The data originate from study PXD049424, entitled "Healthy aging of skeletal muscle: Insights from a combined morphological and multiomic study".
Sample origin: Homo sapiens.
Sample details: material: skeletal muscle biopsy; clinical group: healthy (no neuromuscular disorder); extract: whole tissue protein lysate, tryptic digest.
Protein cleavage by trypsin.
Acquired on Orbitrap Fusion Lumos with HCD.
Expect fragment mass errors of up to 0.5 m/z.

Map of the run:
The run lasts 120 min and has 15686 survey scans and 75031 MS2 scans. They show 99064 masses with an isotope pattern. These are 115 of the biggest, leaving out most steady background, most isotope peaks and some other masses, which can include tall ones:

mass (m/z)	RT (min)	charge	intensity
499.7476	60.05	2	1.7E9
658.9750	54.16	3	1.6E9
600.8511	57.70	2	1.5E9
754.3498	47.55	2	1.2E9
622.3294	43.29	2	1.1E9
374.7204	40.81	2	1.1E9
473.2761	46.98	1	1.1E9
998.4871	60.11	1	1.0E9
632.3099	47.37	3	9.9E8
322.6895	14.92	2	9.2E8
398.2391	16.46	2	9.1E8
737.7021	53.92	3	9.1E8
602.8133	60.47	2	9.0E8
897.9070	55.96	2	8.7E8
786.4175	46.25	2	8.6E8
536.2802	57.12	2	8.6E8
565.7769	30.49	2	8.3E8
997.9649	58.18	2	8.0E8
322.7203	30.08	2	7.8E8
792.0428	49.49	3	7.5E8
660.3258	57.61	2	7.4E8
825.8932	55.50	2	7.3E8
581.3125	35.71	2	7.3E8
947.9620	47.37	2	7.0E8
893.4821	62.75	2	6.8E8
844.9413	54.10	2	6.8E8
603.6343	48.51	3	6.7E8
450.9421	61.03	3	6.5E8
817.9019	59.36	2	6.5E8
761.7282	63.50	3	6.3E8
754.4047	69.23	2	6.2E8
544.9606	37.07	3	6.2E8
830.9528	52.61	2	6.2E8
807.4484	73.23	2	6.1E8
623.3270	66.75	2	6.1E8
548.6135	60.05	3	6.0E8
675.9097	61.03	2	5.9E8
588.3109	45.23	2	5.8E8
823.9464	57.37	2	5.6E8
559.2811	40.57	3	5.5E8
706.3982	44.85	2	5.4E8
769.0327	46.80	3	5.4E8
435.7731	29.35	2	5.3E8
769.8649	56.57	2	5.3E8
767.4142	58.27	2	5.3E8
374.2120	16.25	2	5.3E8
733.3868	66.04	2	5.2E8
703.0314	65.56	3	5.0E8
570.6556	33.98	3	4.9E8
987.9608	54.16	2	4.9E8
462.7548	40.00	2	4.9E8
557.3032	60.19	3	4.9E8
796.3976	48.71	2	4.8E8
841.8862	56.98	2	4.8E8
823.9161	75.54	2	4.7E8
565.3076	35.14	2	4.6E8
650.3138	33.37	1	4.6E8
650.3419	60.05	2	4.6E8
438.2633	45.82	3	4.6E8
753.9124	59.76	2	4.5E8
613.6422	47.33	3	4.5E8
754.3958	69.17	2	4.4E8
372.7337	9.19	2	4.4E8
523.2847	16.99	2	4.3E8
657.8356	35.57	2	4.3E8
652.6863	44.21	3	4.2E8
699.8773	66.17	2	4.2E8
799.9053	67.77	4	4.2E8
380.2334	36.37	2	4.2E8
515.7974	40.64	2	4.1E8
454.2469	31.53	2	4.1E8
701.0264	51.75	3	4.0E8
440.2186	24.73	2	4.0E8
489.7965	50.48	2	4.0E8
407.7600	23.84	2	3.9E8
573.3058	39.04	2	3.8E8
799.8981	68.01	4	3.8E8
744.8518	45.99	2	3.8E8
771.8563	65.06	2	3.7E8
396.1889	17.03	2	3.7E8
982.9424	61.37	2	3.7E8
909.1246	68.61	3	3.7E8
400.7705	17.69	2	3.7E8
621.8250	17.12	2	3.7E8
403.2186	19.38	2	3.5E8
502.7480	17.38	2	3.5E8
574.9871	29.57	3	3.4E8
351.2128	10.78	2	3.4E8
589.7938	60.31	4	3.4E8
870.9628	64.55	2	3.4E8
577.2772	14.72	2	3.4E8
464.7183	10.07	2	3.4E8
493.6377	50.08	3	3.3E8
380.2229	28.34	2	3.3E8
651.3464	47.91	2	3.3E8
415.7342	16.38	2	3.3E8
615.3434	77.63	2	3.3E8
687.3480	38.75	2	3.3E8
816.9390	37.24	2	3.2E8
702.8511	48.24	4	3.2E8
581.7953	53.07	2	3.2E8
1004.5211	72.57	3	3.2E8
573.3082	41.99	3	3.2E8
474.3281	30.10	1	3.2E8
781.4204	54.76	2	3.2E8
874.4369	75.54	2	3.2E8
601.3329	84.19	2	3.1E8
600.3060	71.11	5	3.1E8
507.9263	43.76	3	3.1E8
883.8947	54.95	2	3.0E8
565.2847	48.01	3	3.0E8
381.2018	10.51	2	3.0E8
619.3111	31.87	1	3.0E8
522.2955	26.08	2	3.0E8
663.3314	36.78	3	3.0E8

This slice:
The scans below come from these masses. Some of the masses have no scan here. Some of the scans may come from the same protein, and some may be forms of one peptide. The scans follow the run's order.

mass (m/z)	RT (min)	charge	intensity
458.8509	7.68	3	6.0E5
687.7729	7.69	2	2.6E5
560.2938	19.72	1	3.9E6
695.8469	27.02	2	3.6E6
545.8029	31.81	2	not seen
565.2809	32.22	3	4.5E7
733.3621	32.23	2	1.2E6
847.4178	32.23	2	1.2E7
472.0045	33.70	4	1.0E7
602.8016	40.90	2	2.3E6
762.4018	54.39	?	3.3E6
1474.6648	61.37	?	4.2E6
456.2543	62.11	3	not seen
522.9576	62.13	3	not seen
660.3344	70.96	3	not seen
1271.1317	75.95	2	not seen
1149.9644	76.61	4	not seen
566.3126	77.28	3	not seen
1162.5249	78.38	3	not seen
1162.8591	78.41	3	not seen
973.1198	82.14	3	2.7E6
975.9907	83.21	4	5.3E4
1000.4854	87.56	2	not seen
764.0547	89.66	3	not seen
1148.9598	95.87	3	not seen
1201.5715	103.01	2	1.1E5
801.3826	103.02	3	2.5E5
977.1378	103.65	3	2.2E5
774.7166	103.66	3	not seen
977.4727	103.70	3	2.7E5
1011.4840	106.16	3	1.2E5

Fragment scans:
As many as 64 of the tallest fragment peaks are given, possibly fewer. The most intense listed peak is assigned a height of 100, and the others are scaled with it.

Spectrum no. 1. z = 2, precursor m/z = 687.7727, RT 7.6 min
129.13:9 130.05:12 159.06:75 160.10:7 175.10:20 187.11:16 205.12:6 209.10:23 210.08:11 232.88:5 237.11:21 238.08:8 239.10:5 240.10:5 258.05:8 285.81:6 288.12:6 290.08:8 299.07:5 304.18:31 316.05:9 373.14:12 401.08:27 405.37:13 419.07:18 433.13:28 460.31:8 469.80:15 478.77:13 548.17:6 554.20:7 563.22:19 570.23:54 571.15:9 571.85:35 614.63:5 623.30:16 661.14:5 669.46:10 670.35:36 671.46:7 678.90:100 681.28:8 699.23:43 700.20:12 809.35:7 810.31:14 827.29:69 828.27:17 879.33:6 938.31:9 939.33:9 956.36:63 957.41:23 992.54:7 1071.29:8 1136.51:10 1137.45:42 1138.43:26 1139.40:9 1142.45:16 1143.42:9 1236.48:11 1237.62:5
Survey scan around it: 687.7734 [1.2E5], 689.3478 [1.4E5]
Fragment matches: 159.06: immonium W, 175.10: y_1, 205.12: a_2, 232.88: b_2, 304.18: y_2, 401.08: b_3-H2O, 419.07: b_3, 433.13: y_3, 469.80: y_7-H2O++, 478.77: y_7++, 548.17: b_4, 570.23: y_4, 571.15: y_4 isotope, 571.85: y_8++, 623.30: y_9++, 678.90: parent-H2O++, 681.28: y_5-H2O, 699.23: y_5, 700.20: y_5 isotope, 809.35: y_6-H2O, 810.31: y_6-NH3, 827.29: y_6, 828.27: y_6 isotope, 938.31: y_7-H2O, 956.36: y_7, 957.41: y_7 isotope, 1071.29: b_8, 1142.45: y_8, 1143.42: y_8 isotope
Likeliest peptide: ECWEQEHEER (prob. 99%)

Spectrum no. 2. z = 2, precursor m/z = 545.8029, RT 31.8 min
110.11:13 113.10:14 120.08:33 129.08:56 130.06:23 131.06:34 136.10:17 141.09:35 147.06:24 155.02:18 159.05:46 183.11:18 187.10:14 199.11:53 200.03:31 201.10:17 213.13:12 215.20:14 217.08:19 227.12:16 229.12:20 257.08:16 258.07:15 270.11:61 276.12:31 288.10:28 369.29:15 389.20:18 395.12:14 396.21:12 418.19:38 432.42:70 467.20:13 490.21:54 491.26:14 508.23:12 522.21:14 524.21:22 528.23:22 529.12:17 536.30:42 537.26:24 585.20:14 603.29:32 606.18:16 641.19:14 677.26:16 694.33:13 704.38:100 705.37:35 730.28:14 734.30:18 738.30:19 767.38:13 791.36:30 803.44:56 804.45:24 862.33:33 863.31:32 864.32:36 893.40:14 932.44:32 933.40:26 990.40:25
Fragment matches: 129.08: y_1-H2O, 131.06: a_2, 141.09: b_2-H2O, 147.06: y_1, 159.05: b_2, 270.11: b_3-H2O, 276.12: y_2, 288.10: b_3, 389.20: y_3, 490.21: y_4, 491.26: y_4 isotope, 603.29: y_5, 704.38: y_6, 705.37: y_6 isotope, 803.44: y_7, 804.45: y_7 isotope, 932.44: y_8
Likeliest peptide: GTEVTITIEK (prob. 99%)

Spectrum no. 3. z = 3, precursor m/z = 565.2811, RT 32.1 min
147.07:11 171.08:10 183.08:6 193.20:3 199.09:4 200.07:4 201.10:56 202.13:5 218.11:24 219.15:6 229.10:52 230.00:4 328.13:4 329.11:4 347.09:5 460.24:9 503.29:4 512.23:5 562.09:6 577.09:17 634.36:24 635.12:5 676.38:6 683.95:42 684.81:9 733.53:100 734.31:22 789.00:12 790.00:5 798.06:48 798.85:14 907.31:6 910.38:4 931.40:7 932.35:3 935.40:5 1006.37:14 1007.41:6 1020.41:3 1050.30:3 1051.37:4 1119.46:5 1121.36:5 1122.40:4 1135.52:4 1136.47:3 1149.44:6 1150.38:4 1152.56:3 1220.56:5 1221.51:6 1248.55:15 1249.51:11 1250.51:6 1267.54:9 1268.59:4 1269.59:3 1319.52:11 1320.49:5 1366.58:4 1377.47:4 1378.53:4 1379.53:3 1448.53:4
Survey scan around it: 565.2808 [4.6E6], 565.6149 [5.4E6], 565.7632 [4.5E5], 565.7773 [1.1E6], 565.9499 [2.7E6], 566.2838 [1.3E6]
Fragment matches: 147.07: y_1, 201.10: a_2, 218.11: y_2, 229.10: b_2, 328.13: b_3, 329.11: y_3-H2O, 347.09: y_3, 460.24: y_4, 503.29: y_8-H2O++, 512.23: y_8++, 577.09: y_9++, 634.36: y_10++, 683.95: y_11++, 733.53: y_12++, 789.00: y_13-H2O++, 798.06: y_13++, 1006.37: y_8-NH3, 1007.41: y_8-NH3 isotope, 1119.46: b_9, 1135.52: y_9-NH3, 1152.56: y_9, 1267.54: y_10, 1268.59: y_10 isotope, 1366.58: y_11
Likeliest peptide: VEVVDEERYDIEAK (prob. 99%)

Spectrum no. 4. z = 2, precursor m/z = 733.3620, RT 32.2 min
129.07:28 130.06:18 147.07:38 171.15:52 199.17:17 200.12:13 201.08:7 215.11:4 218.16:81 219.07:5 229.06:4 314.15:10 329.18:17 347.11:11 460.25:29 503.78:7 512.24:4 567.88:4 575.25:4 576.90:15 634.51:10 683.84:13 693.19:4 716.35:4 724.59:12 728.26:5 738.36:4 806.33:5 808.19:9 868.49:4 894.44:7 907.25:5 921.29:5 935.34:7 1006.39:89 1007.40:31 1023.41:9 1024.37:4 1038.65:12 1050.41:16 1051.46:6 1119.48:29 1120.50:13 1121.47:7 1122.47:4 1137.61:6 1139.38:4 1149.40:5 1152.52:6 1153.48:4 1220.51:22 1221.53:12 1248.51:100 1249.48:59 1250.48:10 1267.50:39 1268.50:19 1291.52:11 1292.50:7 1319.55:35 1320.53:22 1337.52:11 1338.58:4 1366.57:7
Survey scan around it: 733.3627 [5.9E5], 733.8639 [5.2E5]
Against scan 3, this peptide measures about 228.11 Da lighter. The two peak together, so the shorter may have broken off the longer in the ion source. The peaks in common include scan 3's y_4, y_8++, y_9, y_9++, y_10, y_10++, y_11 and y_11++.
Fragment matches: 129.07: y_1-H2O, 147.07: y_1, 171.15: a_2, 199.17: b_2, 218.16: y_2, 314.15: b_3, 329.18: y_3-H2O, 347.11: y_3, 460.25: y_4, 512.24: y_8++, 567.88: y_9-H2O++, 575.25: y_5, 576.90: y_9++, 634.51: y_10++, 683.84: y_11++, 724.59: parent-H2O++, 728.26: b_6, 738.36: y_6, 894.44: y_7, 1006.39: b_8, 1007.40: b_8 isotope, 1023.41: y_8, 1024.37: y_8 isotope, 1119.48: b_9, 1120.50: b_9 isotope, 1152.52: y_9, 1153.48: y_9 isotope, 1220.51: a_10, 1248.51: b_10, 1249.48: b_10 isotope, 1267.50: y_10, 1268.50: y_10 isotope, 1291.52: a_11, 1319.55: b_11, 1320.53: b_11 isotope, 1366.57: y_11
Likeliest peptide: VVDEERYDIEAK (prob. 99%)

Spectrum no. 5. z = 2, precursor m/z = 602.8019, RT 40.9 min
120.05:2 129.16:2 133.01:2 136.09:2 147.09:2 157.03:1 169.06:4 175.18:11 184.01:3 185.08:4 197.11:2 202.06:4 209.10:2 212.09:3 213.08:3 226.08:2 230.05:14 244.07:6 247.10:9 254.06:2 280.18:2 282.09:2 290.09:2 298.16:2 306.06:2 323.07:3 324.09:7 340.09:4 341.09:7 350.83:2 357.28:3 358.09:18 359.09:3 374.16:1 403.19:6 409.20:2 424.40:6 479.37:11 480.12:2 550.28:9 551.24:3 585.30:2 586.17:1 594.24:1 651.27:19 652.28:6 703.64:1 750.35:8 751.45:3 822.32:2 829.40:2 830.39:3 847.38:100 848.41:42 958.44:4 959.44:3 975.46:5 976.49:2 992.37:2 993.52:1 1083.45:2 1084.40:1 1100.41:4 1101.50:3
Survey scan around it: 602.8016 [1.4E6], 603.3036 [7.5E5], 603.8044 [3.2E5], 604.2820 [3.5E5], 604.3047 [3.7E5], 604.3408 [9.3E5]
Fragment matches: 120.05: immonium F, 175.18: y_1, 202.06: a_2, 212.09: b_2-H2O, 230.05: b_2, 290.09: y_2, 340.09: b_3-H2O, 341.09: b_3-NH3, 358.09: b_3, 359.09: b_3 isotope, 403.19: y_3, 424.40: y_7++, 479.37: y_8-H2O++, 550.28: y_4, 551.24: y_4 isotope, 651.27: y_5, 652.28: y_5 isotope, 750.35: y_6, 751.45: y_6 isotope, 830.39: y_7-NH3, 847.38: y_7, 848.41: y_7 isotope, 958.44: y_8-NH3, 959.44: y_8-NH3 isotope, 975.46: y_8, 976.49: y_8 isotope
Likeliest peptide: NDQPVTFLDR (prob. 99%)

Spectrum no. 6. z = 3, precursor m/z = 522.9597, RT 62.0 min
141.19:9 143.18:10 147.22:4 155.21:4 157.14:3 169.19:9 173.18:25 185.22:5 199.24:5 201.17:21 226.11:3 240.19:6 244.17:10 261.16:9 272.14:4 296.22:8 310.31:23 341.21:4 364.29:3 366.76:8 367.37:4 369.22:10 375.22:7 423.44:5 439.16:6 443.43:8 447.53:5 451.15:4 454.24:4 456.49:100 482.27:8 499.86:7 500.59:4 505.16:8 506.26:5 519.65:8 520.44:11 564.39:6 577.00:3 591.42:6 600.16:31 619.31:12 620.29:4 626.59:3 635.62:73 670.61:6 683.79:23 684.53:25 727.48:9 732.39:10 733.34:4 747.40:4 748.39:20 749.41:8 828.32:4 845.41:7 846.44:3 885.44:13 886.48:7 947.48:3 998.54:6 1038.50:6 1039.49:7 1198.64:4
Fragment matches: 147.22: y_1, 173.18: a_2, 201.17: b_2, 244.17: y_2-NH3, 261.16: y_2, 369.22: b_4, 375.22: y_3, 443.43: y_7++, 456.49: y_12+++, 499.86: y_8++, 564.39: y_9++, 600.16: y_10++, 635.62: y_11++, 683.79: y_12++, 727.48: y_13++, 748.39: y_6, 749.41: y_6 isotope, 885.44: y_7, 886.48: y_7 isotope, 998.54: y_8, 1198.64: y_10
Likeliest peptide: LSPAAELHLIFNNK (prob. 99%)

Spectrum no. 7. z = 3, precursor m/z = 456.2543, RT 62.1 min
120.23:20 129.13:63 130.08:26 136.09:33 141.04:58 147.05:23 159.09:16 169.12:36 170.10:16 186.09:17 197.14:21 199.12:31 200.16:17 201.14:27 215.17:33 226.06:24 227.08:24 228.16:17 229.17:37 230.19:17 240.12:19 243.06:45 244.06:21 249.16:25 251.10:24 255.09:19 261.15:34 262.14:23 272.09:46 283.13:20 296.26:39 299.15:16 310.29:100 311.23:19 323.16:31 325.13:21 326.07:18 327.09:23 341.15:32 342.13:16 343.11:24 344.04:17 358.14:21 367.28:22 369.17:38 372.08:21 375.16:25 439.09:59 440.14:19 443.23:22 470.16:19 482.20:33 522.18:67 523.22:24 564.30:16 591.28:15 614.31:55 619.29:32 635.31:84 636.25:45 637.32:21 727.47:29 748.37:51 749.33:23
Compared with scan 6, this peptide measures about 200.12 Da lighter. Shared peaks include scan 6's y_1, y_2, y_3, y_6, y_7++ and y_9++. Shifted by that mass: that scan's b_4 to 169.12 (b_2 here).
Fragment matches: 141.04: a_2, 147.05: y_1, 169.12: b_2, 240.12: b_3, 261.15: y_2, 310.29: b_6++, 369.17: b_4, 375.16: y_3, 443.23: y_7++, 482.20: b_5, 522.18: y_4, 523.22: y_4 isotope, 564.30: y_9++, 619.29: b_6, 635.31: y_5, 636.25: y_5 isotope, 748.37: y_6, 749.33: y_6 isotope
Likeliest peptide: PAAELHLIFNNK (prob. 99%)

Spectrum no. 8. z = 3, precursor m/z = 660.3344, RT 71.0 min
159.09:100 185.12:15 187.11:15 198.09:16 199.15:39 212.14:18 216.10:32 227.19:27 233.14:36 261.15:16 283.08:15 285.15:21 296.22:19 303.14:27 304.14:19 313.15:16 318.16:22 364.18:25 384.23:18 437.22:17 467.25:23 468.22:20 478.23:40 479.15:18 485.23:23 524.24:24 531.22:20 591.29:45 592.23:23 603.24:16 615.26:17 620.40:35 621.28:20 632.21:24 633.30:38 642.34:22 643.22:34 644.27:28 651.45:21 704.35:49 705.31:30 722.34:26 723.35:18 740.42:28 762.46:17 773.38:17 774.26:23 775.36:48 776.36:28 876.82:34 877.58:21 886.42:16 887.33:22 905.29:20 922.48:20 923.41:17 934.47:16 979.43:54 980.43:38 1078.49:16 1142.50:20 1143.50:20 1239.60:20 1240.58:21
Fragment matches: 187.11: y_2-NH3, 285.15: a_3, 296.22: y_5++ or b_3-NH3, 313.15: b_3, 364.18: y_3, 384.23: b_4, 467.25: b_5-H2O, 478.23: y_4, 485.23: b_5, 591.29: y_5, 592.23: y_5 isotope, 620.40: y_11++, 704.35: y_6, 722.34: b_8-H2O, 740.42: b_8, 775.36: y_7, 776.36: y_7 isotope, 922.48: y_8, 979.43: y_9, 980.43: y_9 isotope, 1142.50: y_10, 1239.60: y_11
Likeliest peptide: QALATPSAPYGFALLNC[Carbamidomethyl]GK (prob. 90%)

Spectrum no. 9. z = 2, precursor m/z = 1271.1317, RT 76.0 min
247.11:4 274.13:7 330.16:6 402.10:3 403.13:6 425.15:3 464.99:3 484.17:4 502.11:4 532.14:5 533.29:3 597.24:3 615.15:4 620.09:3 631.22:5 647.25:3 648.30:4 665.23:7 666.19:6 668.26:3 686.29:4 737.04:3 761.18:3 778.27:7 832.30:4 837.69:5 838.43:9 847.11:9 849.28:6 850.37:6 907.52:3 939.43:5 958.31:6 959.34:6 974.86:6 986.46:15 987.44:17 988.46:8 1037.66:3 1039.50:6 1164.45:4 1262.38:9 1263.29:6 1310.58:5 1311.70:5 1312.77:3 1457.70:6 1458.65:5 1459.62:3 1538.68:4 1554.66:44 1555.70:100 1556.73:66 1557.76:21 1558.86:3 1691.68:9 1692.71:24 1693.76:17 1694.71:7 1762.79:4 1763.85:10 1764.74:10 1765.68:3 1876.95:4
Fragment matches: 247.11: b_2-H2O, 274.13: y_2, 403.13: y_3, 464.99: b_4, 532.14: y_4, 631.22: y_5, 665.23: b_6, 778.27: b_7, 832.30: b_8-NH3, 847.11: y_13++, 849.28: b_8, 907.52: y_7, 958.31: a_9, 986.46: b_9, 1164.45: y_9, 1262.38: parent-H2O++, 1538.68: y_12-NH3, 1555.70: y_12, 1556.73: y_12 isotope, 1692.71: y_13, 1693.76: y_13 isotope, 1763.85: y_14, 1764.74: y_14 isotope, 1876.95: y_15
Likeliest peptide: YTAEEALAHPFFQQ[Deamidated]YLVEEVR (prob. 45%); YTAEEALAHPFFQ[Deamidated]QYLVEEVR (prob. 45%)

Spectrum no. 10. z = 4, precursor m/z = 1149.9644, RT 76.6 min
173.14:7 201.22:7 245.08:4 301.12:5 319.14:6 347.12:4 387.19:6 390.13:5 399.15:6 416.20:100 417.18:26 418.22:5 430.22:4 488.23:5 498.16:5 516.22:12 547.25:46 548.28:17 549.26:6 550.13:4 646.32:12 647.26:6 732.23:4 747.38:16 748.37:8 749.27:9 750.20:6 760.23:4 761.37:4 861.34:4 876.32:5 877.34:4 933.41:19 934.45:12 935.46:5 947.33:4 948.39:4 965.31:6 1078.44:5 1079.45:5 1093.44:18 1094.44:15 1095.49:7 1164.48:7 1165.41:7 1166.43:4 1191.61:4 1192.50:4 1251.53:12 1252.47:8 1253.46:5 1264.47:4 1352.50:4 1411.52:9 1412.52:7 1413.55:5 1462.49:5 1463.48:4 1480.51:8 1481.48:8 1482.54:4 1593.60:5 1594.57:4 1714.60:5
Fragment matches: 173.14: a_2, 201.22: b_2, 245.08: y_2-NH3, 301.12: y_3-H2O, 319.14: y_3, 387.19: b_4, 399.15: y_4-NH3, 416.20: y_4, 417.18: y_4 isotope, 488.23: a_5, 498.16: b_5-H2O, 516.22: b_5, 547.25: y_5, 548.28: y_5 isotope, 646.32: y_6, 647.26: y_6 isotope, 747.38: y_7, 748.37: y_7 isotope, 760.23: b_7, 861.34: b_8, 876.32: y_8, 933.41: y_9, 934.45: y_9 isotope, 1093.44: y_10, 1094.44: y_10 isotope, 1164.48: y_11, 1165.41: y_11 isotope, 1251.53: y_12, 1252.47: y_12 isotope, 1264.47: b_11, 1411.52: y_13, 1412.52: y_13 isotope, 1462.49: b_13-H2O, 1480.51: b_13, 1481.48: b_13 isotope, 1593.60: b_14, 1594.57: b_14 isotope
Likeliest peptide: SLADEPFTC[Carbamidomethyl]QDSELLC[Carbamidomethyl]NDC[Carbamidomethyl]YC[Carbamidomethyl]SAFSSQC[Carbamidomethyl]SAC[Carbamidomethyl]GETVMPGSR (prob. 90%)

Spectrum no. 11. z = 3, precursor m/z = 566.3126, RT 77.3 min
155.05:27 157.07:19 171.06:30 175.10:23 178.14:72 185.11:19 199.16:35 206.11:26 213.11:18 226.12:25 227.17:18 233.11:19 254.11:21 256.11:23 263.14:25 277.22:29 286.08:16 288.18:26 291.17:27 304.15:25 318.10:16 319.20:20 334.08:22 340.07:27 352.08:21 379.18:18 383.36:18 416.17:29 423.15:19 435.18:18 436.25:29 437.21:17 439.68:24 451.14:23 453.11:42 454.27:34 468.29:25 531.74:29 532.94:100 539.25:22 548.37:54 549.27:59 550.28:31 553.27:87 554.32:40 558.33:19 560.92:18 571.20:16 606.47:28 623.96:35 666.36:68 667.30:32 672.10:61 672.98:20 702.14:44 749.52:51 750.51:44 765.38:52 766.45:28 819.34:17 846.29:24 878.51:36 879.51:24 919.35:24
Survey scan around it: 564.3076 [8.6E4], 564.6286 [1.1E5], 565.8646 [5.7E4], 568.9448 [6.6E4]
Fragment matches: 157.07: y_1-H2O, 171.06: a_2, 175.10: y_1, 199.16: b_2, 256.11: b_3, 277.22: y_4++, 288.18: y_2, 383.36: y_6++, 416.17: y_3, 439.68: y_7++, 532.94: y_14+++, 549.27: y_9++, 553.27: y_4, 554.32: y_4 isotope, 606.47: y_10++, 666.36: y_5, 667.30: y_5 isotope, 672.10: y_11++, 765.38: y_6, 766.45: y_6 isotope, 819.34: b_8, 878.51: y_7, 879.51: y_7 isotope
Likeliest peptide: TPGVMDAFLVLHQLR (prob. 99%)

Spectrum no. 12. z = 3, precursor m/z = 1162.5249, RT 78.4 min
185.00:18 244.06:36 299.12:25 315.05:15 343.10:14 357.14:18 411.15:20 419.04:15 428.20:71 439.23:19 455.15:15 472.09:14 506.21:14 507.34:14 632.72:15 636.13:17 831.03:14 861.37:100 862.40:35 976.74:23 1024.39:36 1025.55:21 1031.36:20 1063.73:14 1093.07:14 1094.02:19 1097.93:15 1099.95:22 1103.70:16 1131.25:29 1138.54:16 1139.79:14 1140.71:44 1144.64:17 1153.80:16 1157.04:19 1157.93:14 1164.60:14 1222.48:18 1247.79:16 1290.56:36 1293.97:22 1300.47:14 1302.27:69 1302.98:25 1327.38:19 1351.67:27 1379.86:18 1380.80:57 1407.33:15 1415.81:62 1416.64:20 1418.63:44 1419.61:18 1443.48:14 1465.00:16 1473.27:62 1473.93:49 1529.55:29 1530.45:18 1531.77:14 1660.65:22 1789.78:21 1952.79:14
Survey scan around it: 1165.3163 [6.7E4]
Fragment matches: 185.00: b_2, 299.12: b_3, 411.15: b_4-NH3, 428.20: b_4, 506.21: y_4, 831.03: y_13++, 861.37: y_7, 862.40: y_7 isotope, 1024.39: y_8, 1025.55: y_8 isotope, 1093.07: y_17++, 1222.48: y_19++ or b_21-H2O++, 1290.56: y_10, 1302.27: y_20++, 1351.67: y_21++, 1379.86: y_22++, 1415.81: y_23++, 1418.63: y_11, 1419.61: y_11 isotope, 1473.27: y_24++, 1529.55: y_25++, 1531.77: y_12, 1660.65: y_13, 1789.78: y_14, 1952.79: y_15
Likeliest peptide: ALNEIDAGVC[Carbamidomethyl]EEMTYEEIQEHYPEEFALR (prob. 99%)

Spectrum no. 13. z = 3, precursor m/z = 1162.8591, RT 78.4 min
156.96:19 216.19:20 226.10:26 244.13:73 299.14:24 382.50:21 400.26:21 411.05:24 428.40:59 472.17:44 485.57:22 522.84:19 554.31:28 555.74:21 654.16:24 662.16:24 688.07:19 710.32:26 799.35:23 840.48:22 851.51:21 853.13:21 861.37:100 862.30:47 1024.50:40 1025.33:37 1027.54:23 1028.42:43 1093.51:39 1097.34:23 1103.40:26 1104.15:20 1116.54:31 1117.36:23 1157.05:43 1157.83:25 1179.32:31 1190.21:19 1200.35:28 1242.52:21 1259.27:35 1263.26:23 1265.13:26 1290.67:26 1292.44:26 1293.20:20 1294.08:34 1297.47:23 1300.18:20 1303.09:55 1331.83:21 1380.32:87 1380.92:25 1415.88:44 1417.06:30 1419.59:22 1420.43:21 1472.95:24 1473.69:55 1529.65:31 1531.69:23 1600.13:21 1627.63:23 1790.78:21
Fragment matches: 299.14: b_3, 400.26: a_4, 428.40: b_4, 710.32: b_7-NH3 or y_11++, 861.37: y_7, 862.30: y_7 isotope, 1024.50: y_8, 1027.54: y_16++, 1290.67: y_10, 1380.32: y_22++, 1415.88: y_23++, 1529.65: y_25++, 1531.69: y_12, 1600.13: b_27++
Likeliest peptide: ALNEIDAGVC[Carbamidomethyl]EEMTYEEIQEHYPEEFALR with an M+1 precursor (prob. 60%); ALNEIDAGVC[Carbamidomethyl]EEMTYEEIQ[Deamidated]EHYPEEFALR (prob. 30%)
The extra dalton could be deamidation or an isotope peak.

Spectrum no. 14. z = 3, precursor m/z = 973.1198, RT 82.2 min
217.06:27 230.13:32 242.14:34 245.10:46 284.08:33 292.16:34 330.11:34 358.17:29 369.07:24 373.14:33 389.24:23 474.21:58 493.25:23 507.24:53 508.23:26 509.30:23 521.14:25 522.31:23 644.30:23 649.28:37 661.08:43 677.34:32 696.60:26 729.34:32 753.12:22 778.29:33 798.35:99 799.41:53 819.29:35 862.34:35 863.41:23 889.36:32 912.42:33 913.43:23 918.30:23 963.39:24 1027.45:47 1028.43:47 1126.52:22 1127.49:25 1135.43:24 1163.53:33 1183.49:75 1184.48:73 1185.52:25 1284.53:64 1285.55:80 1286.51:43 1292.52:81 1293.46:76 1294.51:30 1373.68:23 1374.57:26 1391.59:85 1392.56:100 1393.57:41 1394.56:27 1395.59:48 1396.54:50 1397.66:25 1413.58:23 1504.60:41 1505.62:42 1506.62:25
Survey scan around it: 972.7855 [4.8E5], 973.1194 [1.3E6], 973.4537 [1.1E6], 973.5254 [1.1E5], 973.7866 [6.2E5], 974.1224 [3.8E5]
Fragment matches: 242.14: y_2-H2O or b_2-H2O, 389.24: y_3, 661.08: b_12++, 677.34: b_6, 696.60: y_13-H2O++, 798.35: y_14++, 912.42: b_16++, 1163.53: y_11, 1285.55: y_23++
Likeliest peptide: VC[Carbamidomethyl]SGSWDSTVKLWDMAADGQQFGEIK with an M+2 precursor (prob. 65%); none of these (prob. 35%)

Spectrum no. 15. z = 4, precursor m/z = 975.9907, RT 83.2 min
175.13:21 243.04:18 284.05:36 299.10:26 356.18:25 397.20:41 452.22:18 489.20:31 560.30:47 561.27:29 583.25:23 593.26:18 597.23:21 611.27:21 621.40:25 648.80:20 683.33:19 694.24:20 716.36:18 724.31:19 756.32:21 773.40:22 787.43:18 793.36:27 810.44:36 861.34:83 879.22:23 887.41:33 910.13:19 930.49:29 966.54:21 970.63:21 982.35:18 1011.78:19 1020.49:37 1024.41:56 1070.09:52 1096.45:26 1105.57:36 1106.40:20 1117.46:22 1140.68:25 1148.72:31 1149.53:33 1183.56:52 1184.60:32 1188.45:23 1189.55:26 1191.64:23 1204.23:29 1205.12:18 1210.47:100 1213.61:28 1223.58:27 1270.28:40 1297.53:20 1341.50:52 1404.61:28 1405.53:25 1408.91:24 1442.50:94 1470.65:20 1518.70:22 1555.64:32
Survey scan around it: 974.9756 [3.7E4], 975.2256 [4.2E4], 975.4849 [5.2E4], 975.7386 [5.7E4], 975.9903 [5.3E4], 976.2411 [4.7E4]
Fragment matches: 175.13: y_1, 299.10: b_3, 356.18: b_4, 452.22: b_5-NH3, 489.20: y_3, 560.30: y_4, 597.23: b_6, 683.33: a_7, 756.32: y_6-NH3, 773.40: y_6, 793.36: b_8-NH3, 810.44: b_8, 887.41: y_7, 970.63: y_17++, 1020.49: y_18++, 1105.57: y_20++, 1117.46: y_9, 1148.72: y_21++, 1188.45: y_10, 1191.64: b_22++, 1270.28: y_23++, 1404.61: y_12, 1405.53: y_12 isotope, 1408.91: y_25++, 1442.50: b_27++
Likeliest peptide: QAVGIQNVSWNYDQSAVVATLHLSEATENNVAWQR with an M+2 precursor (prob. 90%)

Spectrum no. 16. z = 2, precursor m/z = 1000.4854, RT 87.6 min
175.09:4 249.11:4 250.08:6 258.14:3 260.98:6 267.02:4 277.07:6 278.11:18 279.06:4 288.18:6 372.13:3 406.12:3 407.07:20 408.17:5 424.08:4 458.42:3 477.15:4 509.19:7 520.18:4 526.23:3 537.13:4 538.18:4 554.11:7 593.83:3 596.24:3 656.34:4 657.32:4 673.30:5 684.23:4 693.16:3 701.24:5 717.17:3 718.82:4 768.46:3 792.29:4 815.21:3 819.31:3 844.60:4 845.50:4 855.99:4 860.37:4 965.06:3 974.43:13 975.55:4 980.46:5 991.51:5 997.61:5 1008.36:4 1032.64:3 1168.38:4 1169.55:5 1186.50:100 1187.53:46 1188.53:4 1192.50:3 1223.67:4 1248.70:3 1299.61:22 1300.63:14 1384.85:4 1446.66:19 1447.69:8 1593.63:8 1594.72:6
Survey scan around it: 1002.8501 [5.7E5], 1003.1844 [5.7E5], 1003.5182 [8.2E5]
Fragment matches: 175.09: y_1, 250.08: a_2, 260.98: b_2-NH3, 278.11: b_2, 288.18: y_2, 407.07: b_3, 408.17: b_3 isotope, 526.23: a_4, 537.13: b_4-NH3, 554.11: b_4, 593.83: y_10++, 673.30: a_5, 684.23: b_5-NH3, 701.24: b_5, 860.37: y_7, 974.43: y_8, 975.55: y_8 isotope, 991.51: parent-H2O++, 1008.36: b_8-H2O, 1169.55: y_10-NH3, 1186.50: y_10, 1187.53: y_10 isotope, 1299.61: y_11, 1300.63: y_11 isotope, 1446.66: y_12, 1447.69: y_12 isotope
Likeliest peptide: NYEFFLPDNMEALQIR (prob. 99%)

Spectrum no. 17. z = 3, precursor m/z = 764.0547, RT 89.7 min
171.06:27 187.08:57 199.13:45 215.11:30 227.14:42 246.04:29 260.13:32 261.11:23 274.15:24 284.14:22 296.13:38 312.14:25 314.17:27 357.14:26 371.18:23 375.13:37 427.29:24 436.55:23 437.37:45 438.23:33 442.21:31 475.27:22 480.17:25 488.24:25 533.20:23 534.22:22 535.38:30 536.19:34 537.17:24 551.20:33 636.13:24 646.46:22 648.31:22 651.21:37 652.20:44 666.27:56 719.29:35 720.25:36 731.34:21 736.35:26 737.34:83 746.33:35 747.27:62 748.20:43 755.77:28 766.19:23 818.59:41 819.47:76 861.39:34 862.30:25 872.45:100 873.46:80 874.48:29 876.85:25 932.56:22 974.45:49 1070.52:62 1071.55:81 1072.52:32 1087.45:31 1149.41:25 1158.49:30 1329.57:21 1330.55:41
Fragment matches: 187.08: a_2, 215.11: b_2, 260.13: y_2, 357.14: b_3-H2O, 375.13: b_3, 488.24: b_4, 533.20: y_4, 646.46: y_5, 731.34: b_6-H2O, 872.45: y_7, 1070.52: y_9, 1329.57: y_12
Likeliest peptide: TLC[Carbamidomethyl]LTC[Carbamidomethyl]IVSGDPTPEISWLK (prob. 99%)

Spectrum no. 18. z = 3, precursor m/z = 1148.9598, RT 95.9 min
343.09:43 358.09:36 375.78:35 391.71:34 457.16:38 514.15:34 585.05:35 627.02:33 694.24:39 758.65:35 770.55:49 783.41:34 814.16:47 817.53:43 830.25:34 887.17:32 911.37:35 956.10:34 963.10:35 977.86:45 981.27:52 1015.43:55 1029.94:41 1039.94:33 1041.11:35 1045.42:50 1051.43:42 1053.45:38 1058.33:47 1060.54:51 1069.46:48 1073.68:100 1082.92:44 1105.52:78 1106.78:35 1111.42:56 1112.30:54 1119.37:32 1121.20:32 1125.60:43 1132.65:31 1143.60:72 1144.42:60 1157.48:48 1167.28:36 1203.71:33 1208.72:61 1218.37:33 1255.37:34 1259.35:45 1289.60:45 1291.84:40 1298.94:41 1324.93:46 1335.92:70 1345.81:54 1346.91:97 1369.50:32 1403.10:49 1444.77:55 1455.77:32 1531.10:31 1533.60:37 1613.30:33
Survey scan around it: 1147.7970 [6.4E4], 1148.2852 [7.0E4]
Fragment matches: nothing assigned
Likeliest peptide: none found

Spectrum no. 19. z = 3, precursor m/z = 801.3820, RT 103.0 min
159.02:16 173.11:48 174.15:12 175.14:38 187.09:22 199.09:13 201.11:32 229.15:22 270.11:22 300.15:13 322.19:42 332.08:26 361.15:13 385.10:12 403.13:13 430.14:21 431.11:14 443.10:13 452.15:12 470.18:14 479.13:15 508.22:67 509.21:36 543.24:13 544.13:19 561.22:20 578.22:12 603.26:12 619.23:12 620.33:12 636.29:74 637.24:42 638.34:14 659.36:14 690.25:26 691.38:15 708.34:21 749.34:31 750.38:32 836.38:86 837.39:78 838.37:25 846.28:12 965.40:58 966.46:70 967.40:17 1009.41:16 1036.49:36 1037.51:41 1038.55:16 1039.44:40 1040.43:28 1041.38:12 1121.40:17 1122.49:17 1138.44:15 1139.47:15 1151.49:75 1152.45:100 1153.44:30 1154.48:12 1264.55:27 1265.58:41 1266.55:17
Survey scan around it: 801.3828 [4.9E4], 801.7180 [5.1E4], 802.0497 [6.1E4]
Fragment matches: 159.02: immonium W, 173.11: a_2, 175.14: y_1, 201.11: b_2, 270.11: b_3-H2O, 322.19: y_2, 430.14: b_4-H2O, 508.22: y_3, 543.24: b_5-H2O, 561.22: b_5, 619.23: y_4-NH3, 636.29: y_4, 690.25: b_6-H2O, 691.38: b_6-H2O isotope, 708.34: b_6, 749.34: y_5, 836.38: y_6, 965.40: y_7, 1036.49: y_8, 1039.44: b_9, 1040.43: b_9 isotope, 1138.44: b_10, 1151.49: y_9, 1264.55: y_10
Likeliest peptide: SLSC[Carbamidomethyl]LFSEDVLDAESIQWFR (prob. 99%)

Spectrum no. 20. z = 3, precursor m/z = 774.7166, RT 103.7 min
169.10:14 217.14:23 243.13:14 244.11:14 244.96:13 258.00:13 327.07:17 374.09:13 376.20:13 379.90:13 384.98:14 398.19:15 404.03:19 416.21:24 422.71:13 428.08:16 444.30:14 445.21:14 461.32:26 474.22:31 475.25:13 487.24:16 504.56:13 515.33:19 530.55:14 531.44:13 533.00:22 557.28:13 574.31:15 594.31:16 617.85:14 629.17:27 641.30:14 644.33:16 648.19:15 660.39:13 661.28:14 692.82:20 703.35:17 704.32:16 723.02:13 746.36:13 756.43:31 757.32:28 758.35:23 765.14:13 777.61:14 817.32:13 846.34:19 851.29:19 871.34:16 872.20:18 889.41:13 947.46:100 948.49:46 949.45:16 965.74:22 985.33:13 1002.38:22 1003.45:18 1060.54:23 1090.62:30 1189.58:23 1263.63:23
Fragment matches: 243.13: y_2-NH3, 374.09: y_3, 461.32: y_4, 474.22: y_8++, 557.28: y_5-NH3, 574.31: y_5, 629.17: b_6-H2O, 661.28: y_11++, 703.35: y_6, 871.34: b_8-H2O, 889.41: b_8, 947.46: y_8, 948.49: y_8 isotope, 1002.38: b_9, 1003.45: b_9 isotope, 1060.54: y_9, 1189.58: y_10
Likeliest peptide: LDC[Carbamidomethyl]SGNLELMELPFELSNLK (prob. 99%)

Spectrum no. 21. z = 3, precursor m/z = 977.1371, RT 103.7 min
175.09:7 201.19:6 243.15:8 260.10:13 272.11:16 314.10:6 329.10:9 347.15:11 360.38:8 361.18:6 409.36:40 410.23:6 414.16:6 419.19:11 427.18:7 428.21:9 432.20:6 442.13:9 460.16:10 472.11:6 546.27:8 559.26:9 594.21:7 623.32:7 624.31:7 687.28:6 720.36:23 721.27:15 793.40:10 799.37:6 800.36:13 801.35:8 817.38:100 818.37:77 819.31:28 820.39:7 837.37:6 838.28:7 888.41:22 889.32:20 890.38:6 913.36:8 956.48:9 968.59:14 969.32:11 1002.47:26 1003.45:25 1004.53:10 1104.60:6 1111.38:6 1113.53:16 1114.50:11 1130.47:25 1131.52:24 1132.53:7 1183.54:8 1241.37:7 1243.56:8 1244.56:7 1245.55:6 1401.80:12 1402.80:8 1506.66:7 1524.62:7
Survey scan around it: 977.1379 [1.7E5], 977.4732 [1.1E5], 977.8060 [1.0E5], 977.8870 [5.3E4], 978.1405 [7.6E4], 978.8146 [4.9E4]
Fragment matches: 175.09: y_1, 260.10: b_2, 272.11: y_2, 329.10: b_3-H2O, 347.15: b_3, 409.36: y_7++, 419.19: y_3, 432.20: a_4, 442.13: b_4-H2O, 460.16: b_4, 559.26: b_5, 623.32: y_5, 687.28: b_6, 720.36: y_6, 799.37: y_7-H2O, 800.36: y_7-NH3, 801.35: y_7-NH3 isotope, 817.38: y_7, 888.41: y_8, 913.36: b_8-NH3, 1002.47: y_9, 1130.47: y_10, 1243.56: y_11, 1244.56: y_11 isotope, 1245.55: b_11, 1506.66: b_13-NH3
Likeliest peptide: MQSLVQWGLDSYDYLQNAPPGFFPR (prob. 99%)

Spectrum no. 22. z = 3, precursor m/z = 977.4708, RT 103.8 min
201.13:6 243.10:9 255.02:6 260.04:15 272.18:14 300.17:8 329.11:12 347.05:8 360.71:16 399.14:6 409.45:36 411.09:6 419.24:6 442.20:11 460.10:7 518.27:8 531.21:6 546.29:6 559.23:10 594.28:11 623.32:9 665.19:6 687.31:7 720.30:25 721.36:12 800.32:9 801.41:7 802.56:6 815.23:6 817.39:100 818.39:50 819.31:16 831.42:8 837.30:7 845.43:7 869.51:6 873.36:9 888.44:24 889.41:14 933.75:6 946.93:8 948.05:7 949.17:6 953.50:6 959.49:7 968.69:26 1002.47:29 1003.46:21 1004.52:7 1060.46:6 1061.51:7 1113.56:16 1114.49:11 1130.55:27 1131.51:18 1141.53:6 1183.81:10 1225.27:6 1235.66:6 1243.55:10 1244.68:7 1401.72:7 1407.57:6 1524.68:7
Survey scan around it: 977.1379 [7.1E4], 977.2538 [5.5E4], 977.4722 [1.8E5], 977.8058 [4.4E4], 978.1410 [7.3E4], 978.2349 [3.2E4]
Fragment matches: 243.10: b_2-NH3, 255.02: y_2-NH3, 260.04: b_2, 272.18: y_2, 329.11: b_3-H2O, 347.05: b_3, 360.71: y_6++, 409.45: y_7++, 419.24: y_3, 442.20: b_4-H2O, 460.10: b_4, 531.21: a_5, 559.23: b_5, 623.32: y_5, 687.31: b_6, 720.30: y_6, 721.36: y_6 isotope, 800.32: y_7-NH3, 817.39: y_7, 818.39: y_7 isotope, 845.43: a_7, 873.36: b_7, 888.44: y_8, 889.41: y_8 isotope, 1002.47: y_9, 1003.46: y_9 isotope, 1130.55: y_10, 1131.51: y_10 isotope, 1141.53: b_10-NH3, 1235.66: y_21++, 1243.55: y_11, 1244.68: y_11 isotope
Likeliest peptide: MQSLVQWGLDSYDYLQNAPPGFFPR with an M+1 precursor (prob. 70%); MQSLVQWGLDSYDYLQN[Deamidated]APPGFFPR (prob. 10%); MQSLVQWGLDSYDYLQ[Deamidated]NAPPGFFPR (prob. 5%)

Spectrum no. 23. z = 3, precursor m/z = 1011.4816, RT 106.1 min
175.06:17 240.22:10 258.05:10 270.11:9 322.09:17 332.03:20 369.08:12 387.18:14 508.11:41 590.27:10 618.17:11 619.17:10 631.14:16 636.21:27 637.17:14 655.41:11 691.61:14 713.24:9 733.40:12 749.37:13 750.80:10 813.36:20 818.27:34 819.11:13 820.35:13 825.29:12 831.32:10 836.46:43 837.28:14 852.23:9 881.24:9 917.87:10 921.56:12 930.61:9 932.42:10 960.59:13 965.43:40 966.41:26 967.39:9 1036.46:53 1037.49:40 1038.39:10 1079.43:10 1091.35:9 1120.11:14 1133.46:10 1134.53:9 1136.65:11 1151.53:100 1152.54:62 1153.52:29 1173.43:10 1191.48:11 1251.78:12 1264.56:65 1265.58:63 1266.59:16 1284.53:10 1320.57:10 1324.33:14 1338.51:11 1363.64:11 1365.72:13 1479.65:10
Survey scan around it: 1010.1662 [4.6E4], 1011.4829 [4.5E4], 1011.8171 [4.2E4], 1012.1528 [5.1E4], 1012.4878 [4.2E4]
Relative to scan 19, the neutral mass is about 630.30 Da heavier. Recurring here: scan 19's y_3, y_4, y_5, y_6, y_7, y_8, y_9 and y_10. Moved by the same mass: scan 19's b_2 to 831.32 (b_7 here), b_5 to 1191.48 (b_10 here), b_6 to 1338.51 (b_11 here).
Fragment matches: 175.06: y_1, 258.05: b_2, 322.09: y_2, 369.08: b_3-H2O, 387.18: b_3, 508.11: y_3, 618.17: y_4-H2O, 631.14: b_5, 636.21: y_4, 637.17: y_4 isotope, 713.24: b_12++, 749.37: y_5, 813.36: b_7-H2O, 831.32: b_7, 836.46: y_6, 837.28: y_6 isotope, 921.56: y_15++, 932.42: b_16-H2O++, 965.43: y_7, 966.41: y_7 isotope, 1036.46: y_8, 1037.49: y_8 isotope, 1133.46: y_9-H2O or b_20-H2O++, 1151.53: y_9, 1152.54: y_9 isotope, 1173.43: b_10-H2O, 1191.48: b_10, 1264.56: y_10, 1265.58: y_10 isotope, 1320.57: b_11-H2O, 1338.51: b_11, 1363.64: y_11
Likeliest peptide: EKEPFSLSC[Carbamidomethyl]LFSEDVLDAESIQWFR (prob. 99%)

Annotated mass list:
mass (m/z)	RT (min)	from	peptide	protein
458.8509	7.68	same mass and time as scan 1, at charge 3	ECWEQEHEER	TNNI1
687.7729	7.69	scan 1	ECWEQEHEER	TNNI1
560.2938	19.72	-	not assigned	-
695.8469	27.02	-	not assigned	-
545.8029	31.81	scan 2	GTEVTITIEK	MYOM3
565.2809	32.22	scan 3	VEVVDEERYDIEAK	TNNI1
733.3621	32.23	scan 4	VVDEERYDIEAK	TNNI1
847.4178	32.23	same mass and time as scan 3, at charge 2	VEVVDEERYDIEAK	TNNI1
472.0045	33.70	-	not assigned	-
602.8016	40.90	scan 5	NDQPVTFLDR	MYOM3
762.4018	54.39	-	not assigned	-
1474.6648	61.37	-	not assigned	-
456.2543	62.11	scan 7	PAAELHLIFNNK	MYOM3
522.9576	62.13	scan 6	LSPAAELHLIFNNK	MYOM3
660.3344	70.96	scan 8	QALATPSAPYGFALLNC[Carbamidomethyl]GK	MYOM3
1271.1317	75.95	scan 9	YTAEEALAHPFFQQ[Deamidated]YLVEEVR (uncertain)	PHKG1
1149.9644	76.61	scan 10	SLADEPFTC[Carbamidomethyl]QDSELLC[Carbamidomethyl]NDC[Carbamidomethyl]YC[Carbamidomethyl]SAFSSQC[Carbamidomethyl]SAC[Carbamidomethyl]GETVMPGSR	FHL3
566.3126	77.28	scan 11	TPGVMDAFLVLHQLR	MYH7B
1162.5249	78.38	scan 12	ALNEIDAGVC[Carbamidomethyl]EEMTYEEIQEHYPEEFALR	PFKFB1
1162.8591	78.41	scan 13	ALNEIDAGVC[Carbamidomethyl]EEMTYEEIQEHYPEEFALR with an M+1 precursor (uncertain)	PFKFB1
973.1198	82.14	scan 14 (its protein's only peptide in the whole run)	VC[Carbamidomethyl]SGSWDSTVKLWDMAADGQQFGEIK with an M+2 precursor (uncertain)	FBXW9, if the peptide is right (rests on one peptide)
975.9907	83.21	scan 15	QAVGIQNVSWNYDQSAVVATLHLSEATENNVAWQR with an M+2 precursor	COQ6
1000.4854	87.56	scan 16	NYEFFLPDNMEALQIR	PFKFB1
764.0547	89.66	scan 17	TLC[Carbamidomethyl]LTC[Carbamidomethyl]IVSGDPTPEISWLK	MYOM3
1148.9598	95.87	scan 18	not assigned	-
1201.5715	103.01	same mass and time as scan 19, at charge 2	SLSC[Carbamidomethyl]LFSEDVLDAESIQWFR	MYOM3
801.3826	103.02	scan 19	SLSC[Carbamidomethyl]LFSEDVLDAESIQWFR	MYOM3
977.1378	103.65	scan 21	MQSLVQWGLDSYDYLQNAPPGFFPR	APOO
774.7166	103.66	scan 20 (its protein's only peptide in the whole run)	LDC[Carbamidomethyl]SGNLELMELPFELSNLK	LRRC2 (rests on one peptide)
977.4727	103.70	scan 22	MQSLVQWGLDSYDYLQNAPPGFFPR with an M+1 precursor (modification uncertain)	APOO
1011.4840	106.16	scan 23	EKEPFSLSC[Carbamidomethyl]LFSEDVLDAESIQWFR	MYOM3

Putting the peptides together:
- Scans 1, 3 and 4: 3 peptides of Troponin I, slow skeletal muscle (TNNI1, P19237). These scans cover residues 28-37 and 73-86 of its 187 residues.
- Scans 2, 5, 6, 7, 8, 17, 19 and 23: 8 peptides of Myomesin-3 (MYOM3, Q5VTT5). These scans cover residues 284-308, 695-713, 1031-1044, 1351-1380 and 1387-1396 of its 1437 residues.
- Scans 12, 13 and 16: 2 peptides of 6-phosphofructo-2-kinase/fructose-2,6-bisphosphatase 1 (PFKFB1, P16118). These scans cover residues 90-105 and 325-353 of its 471 residues.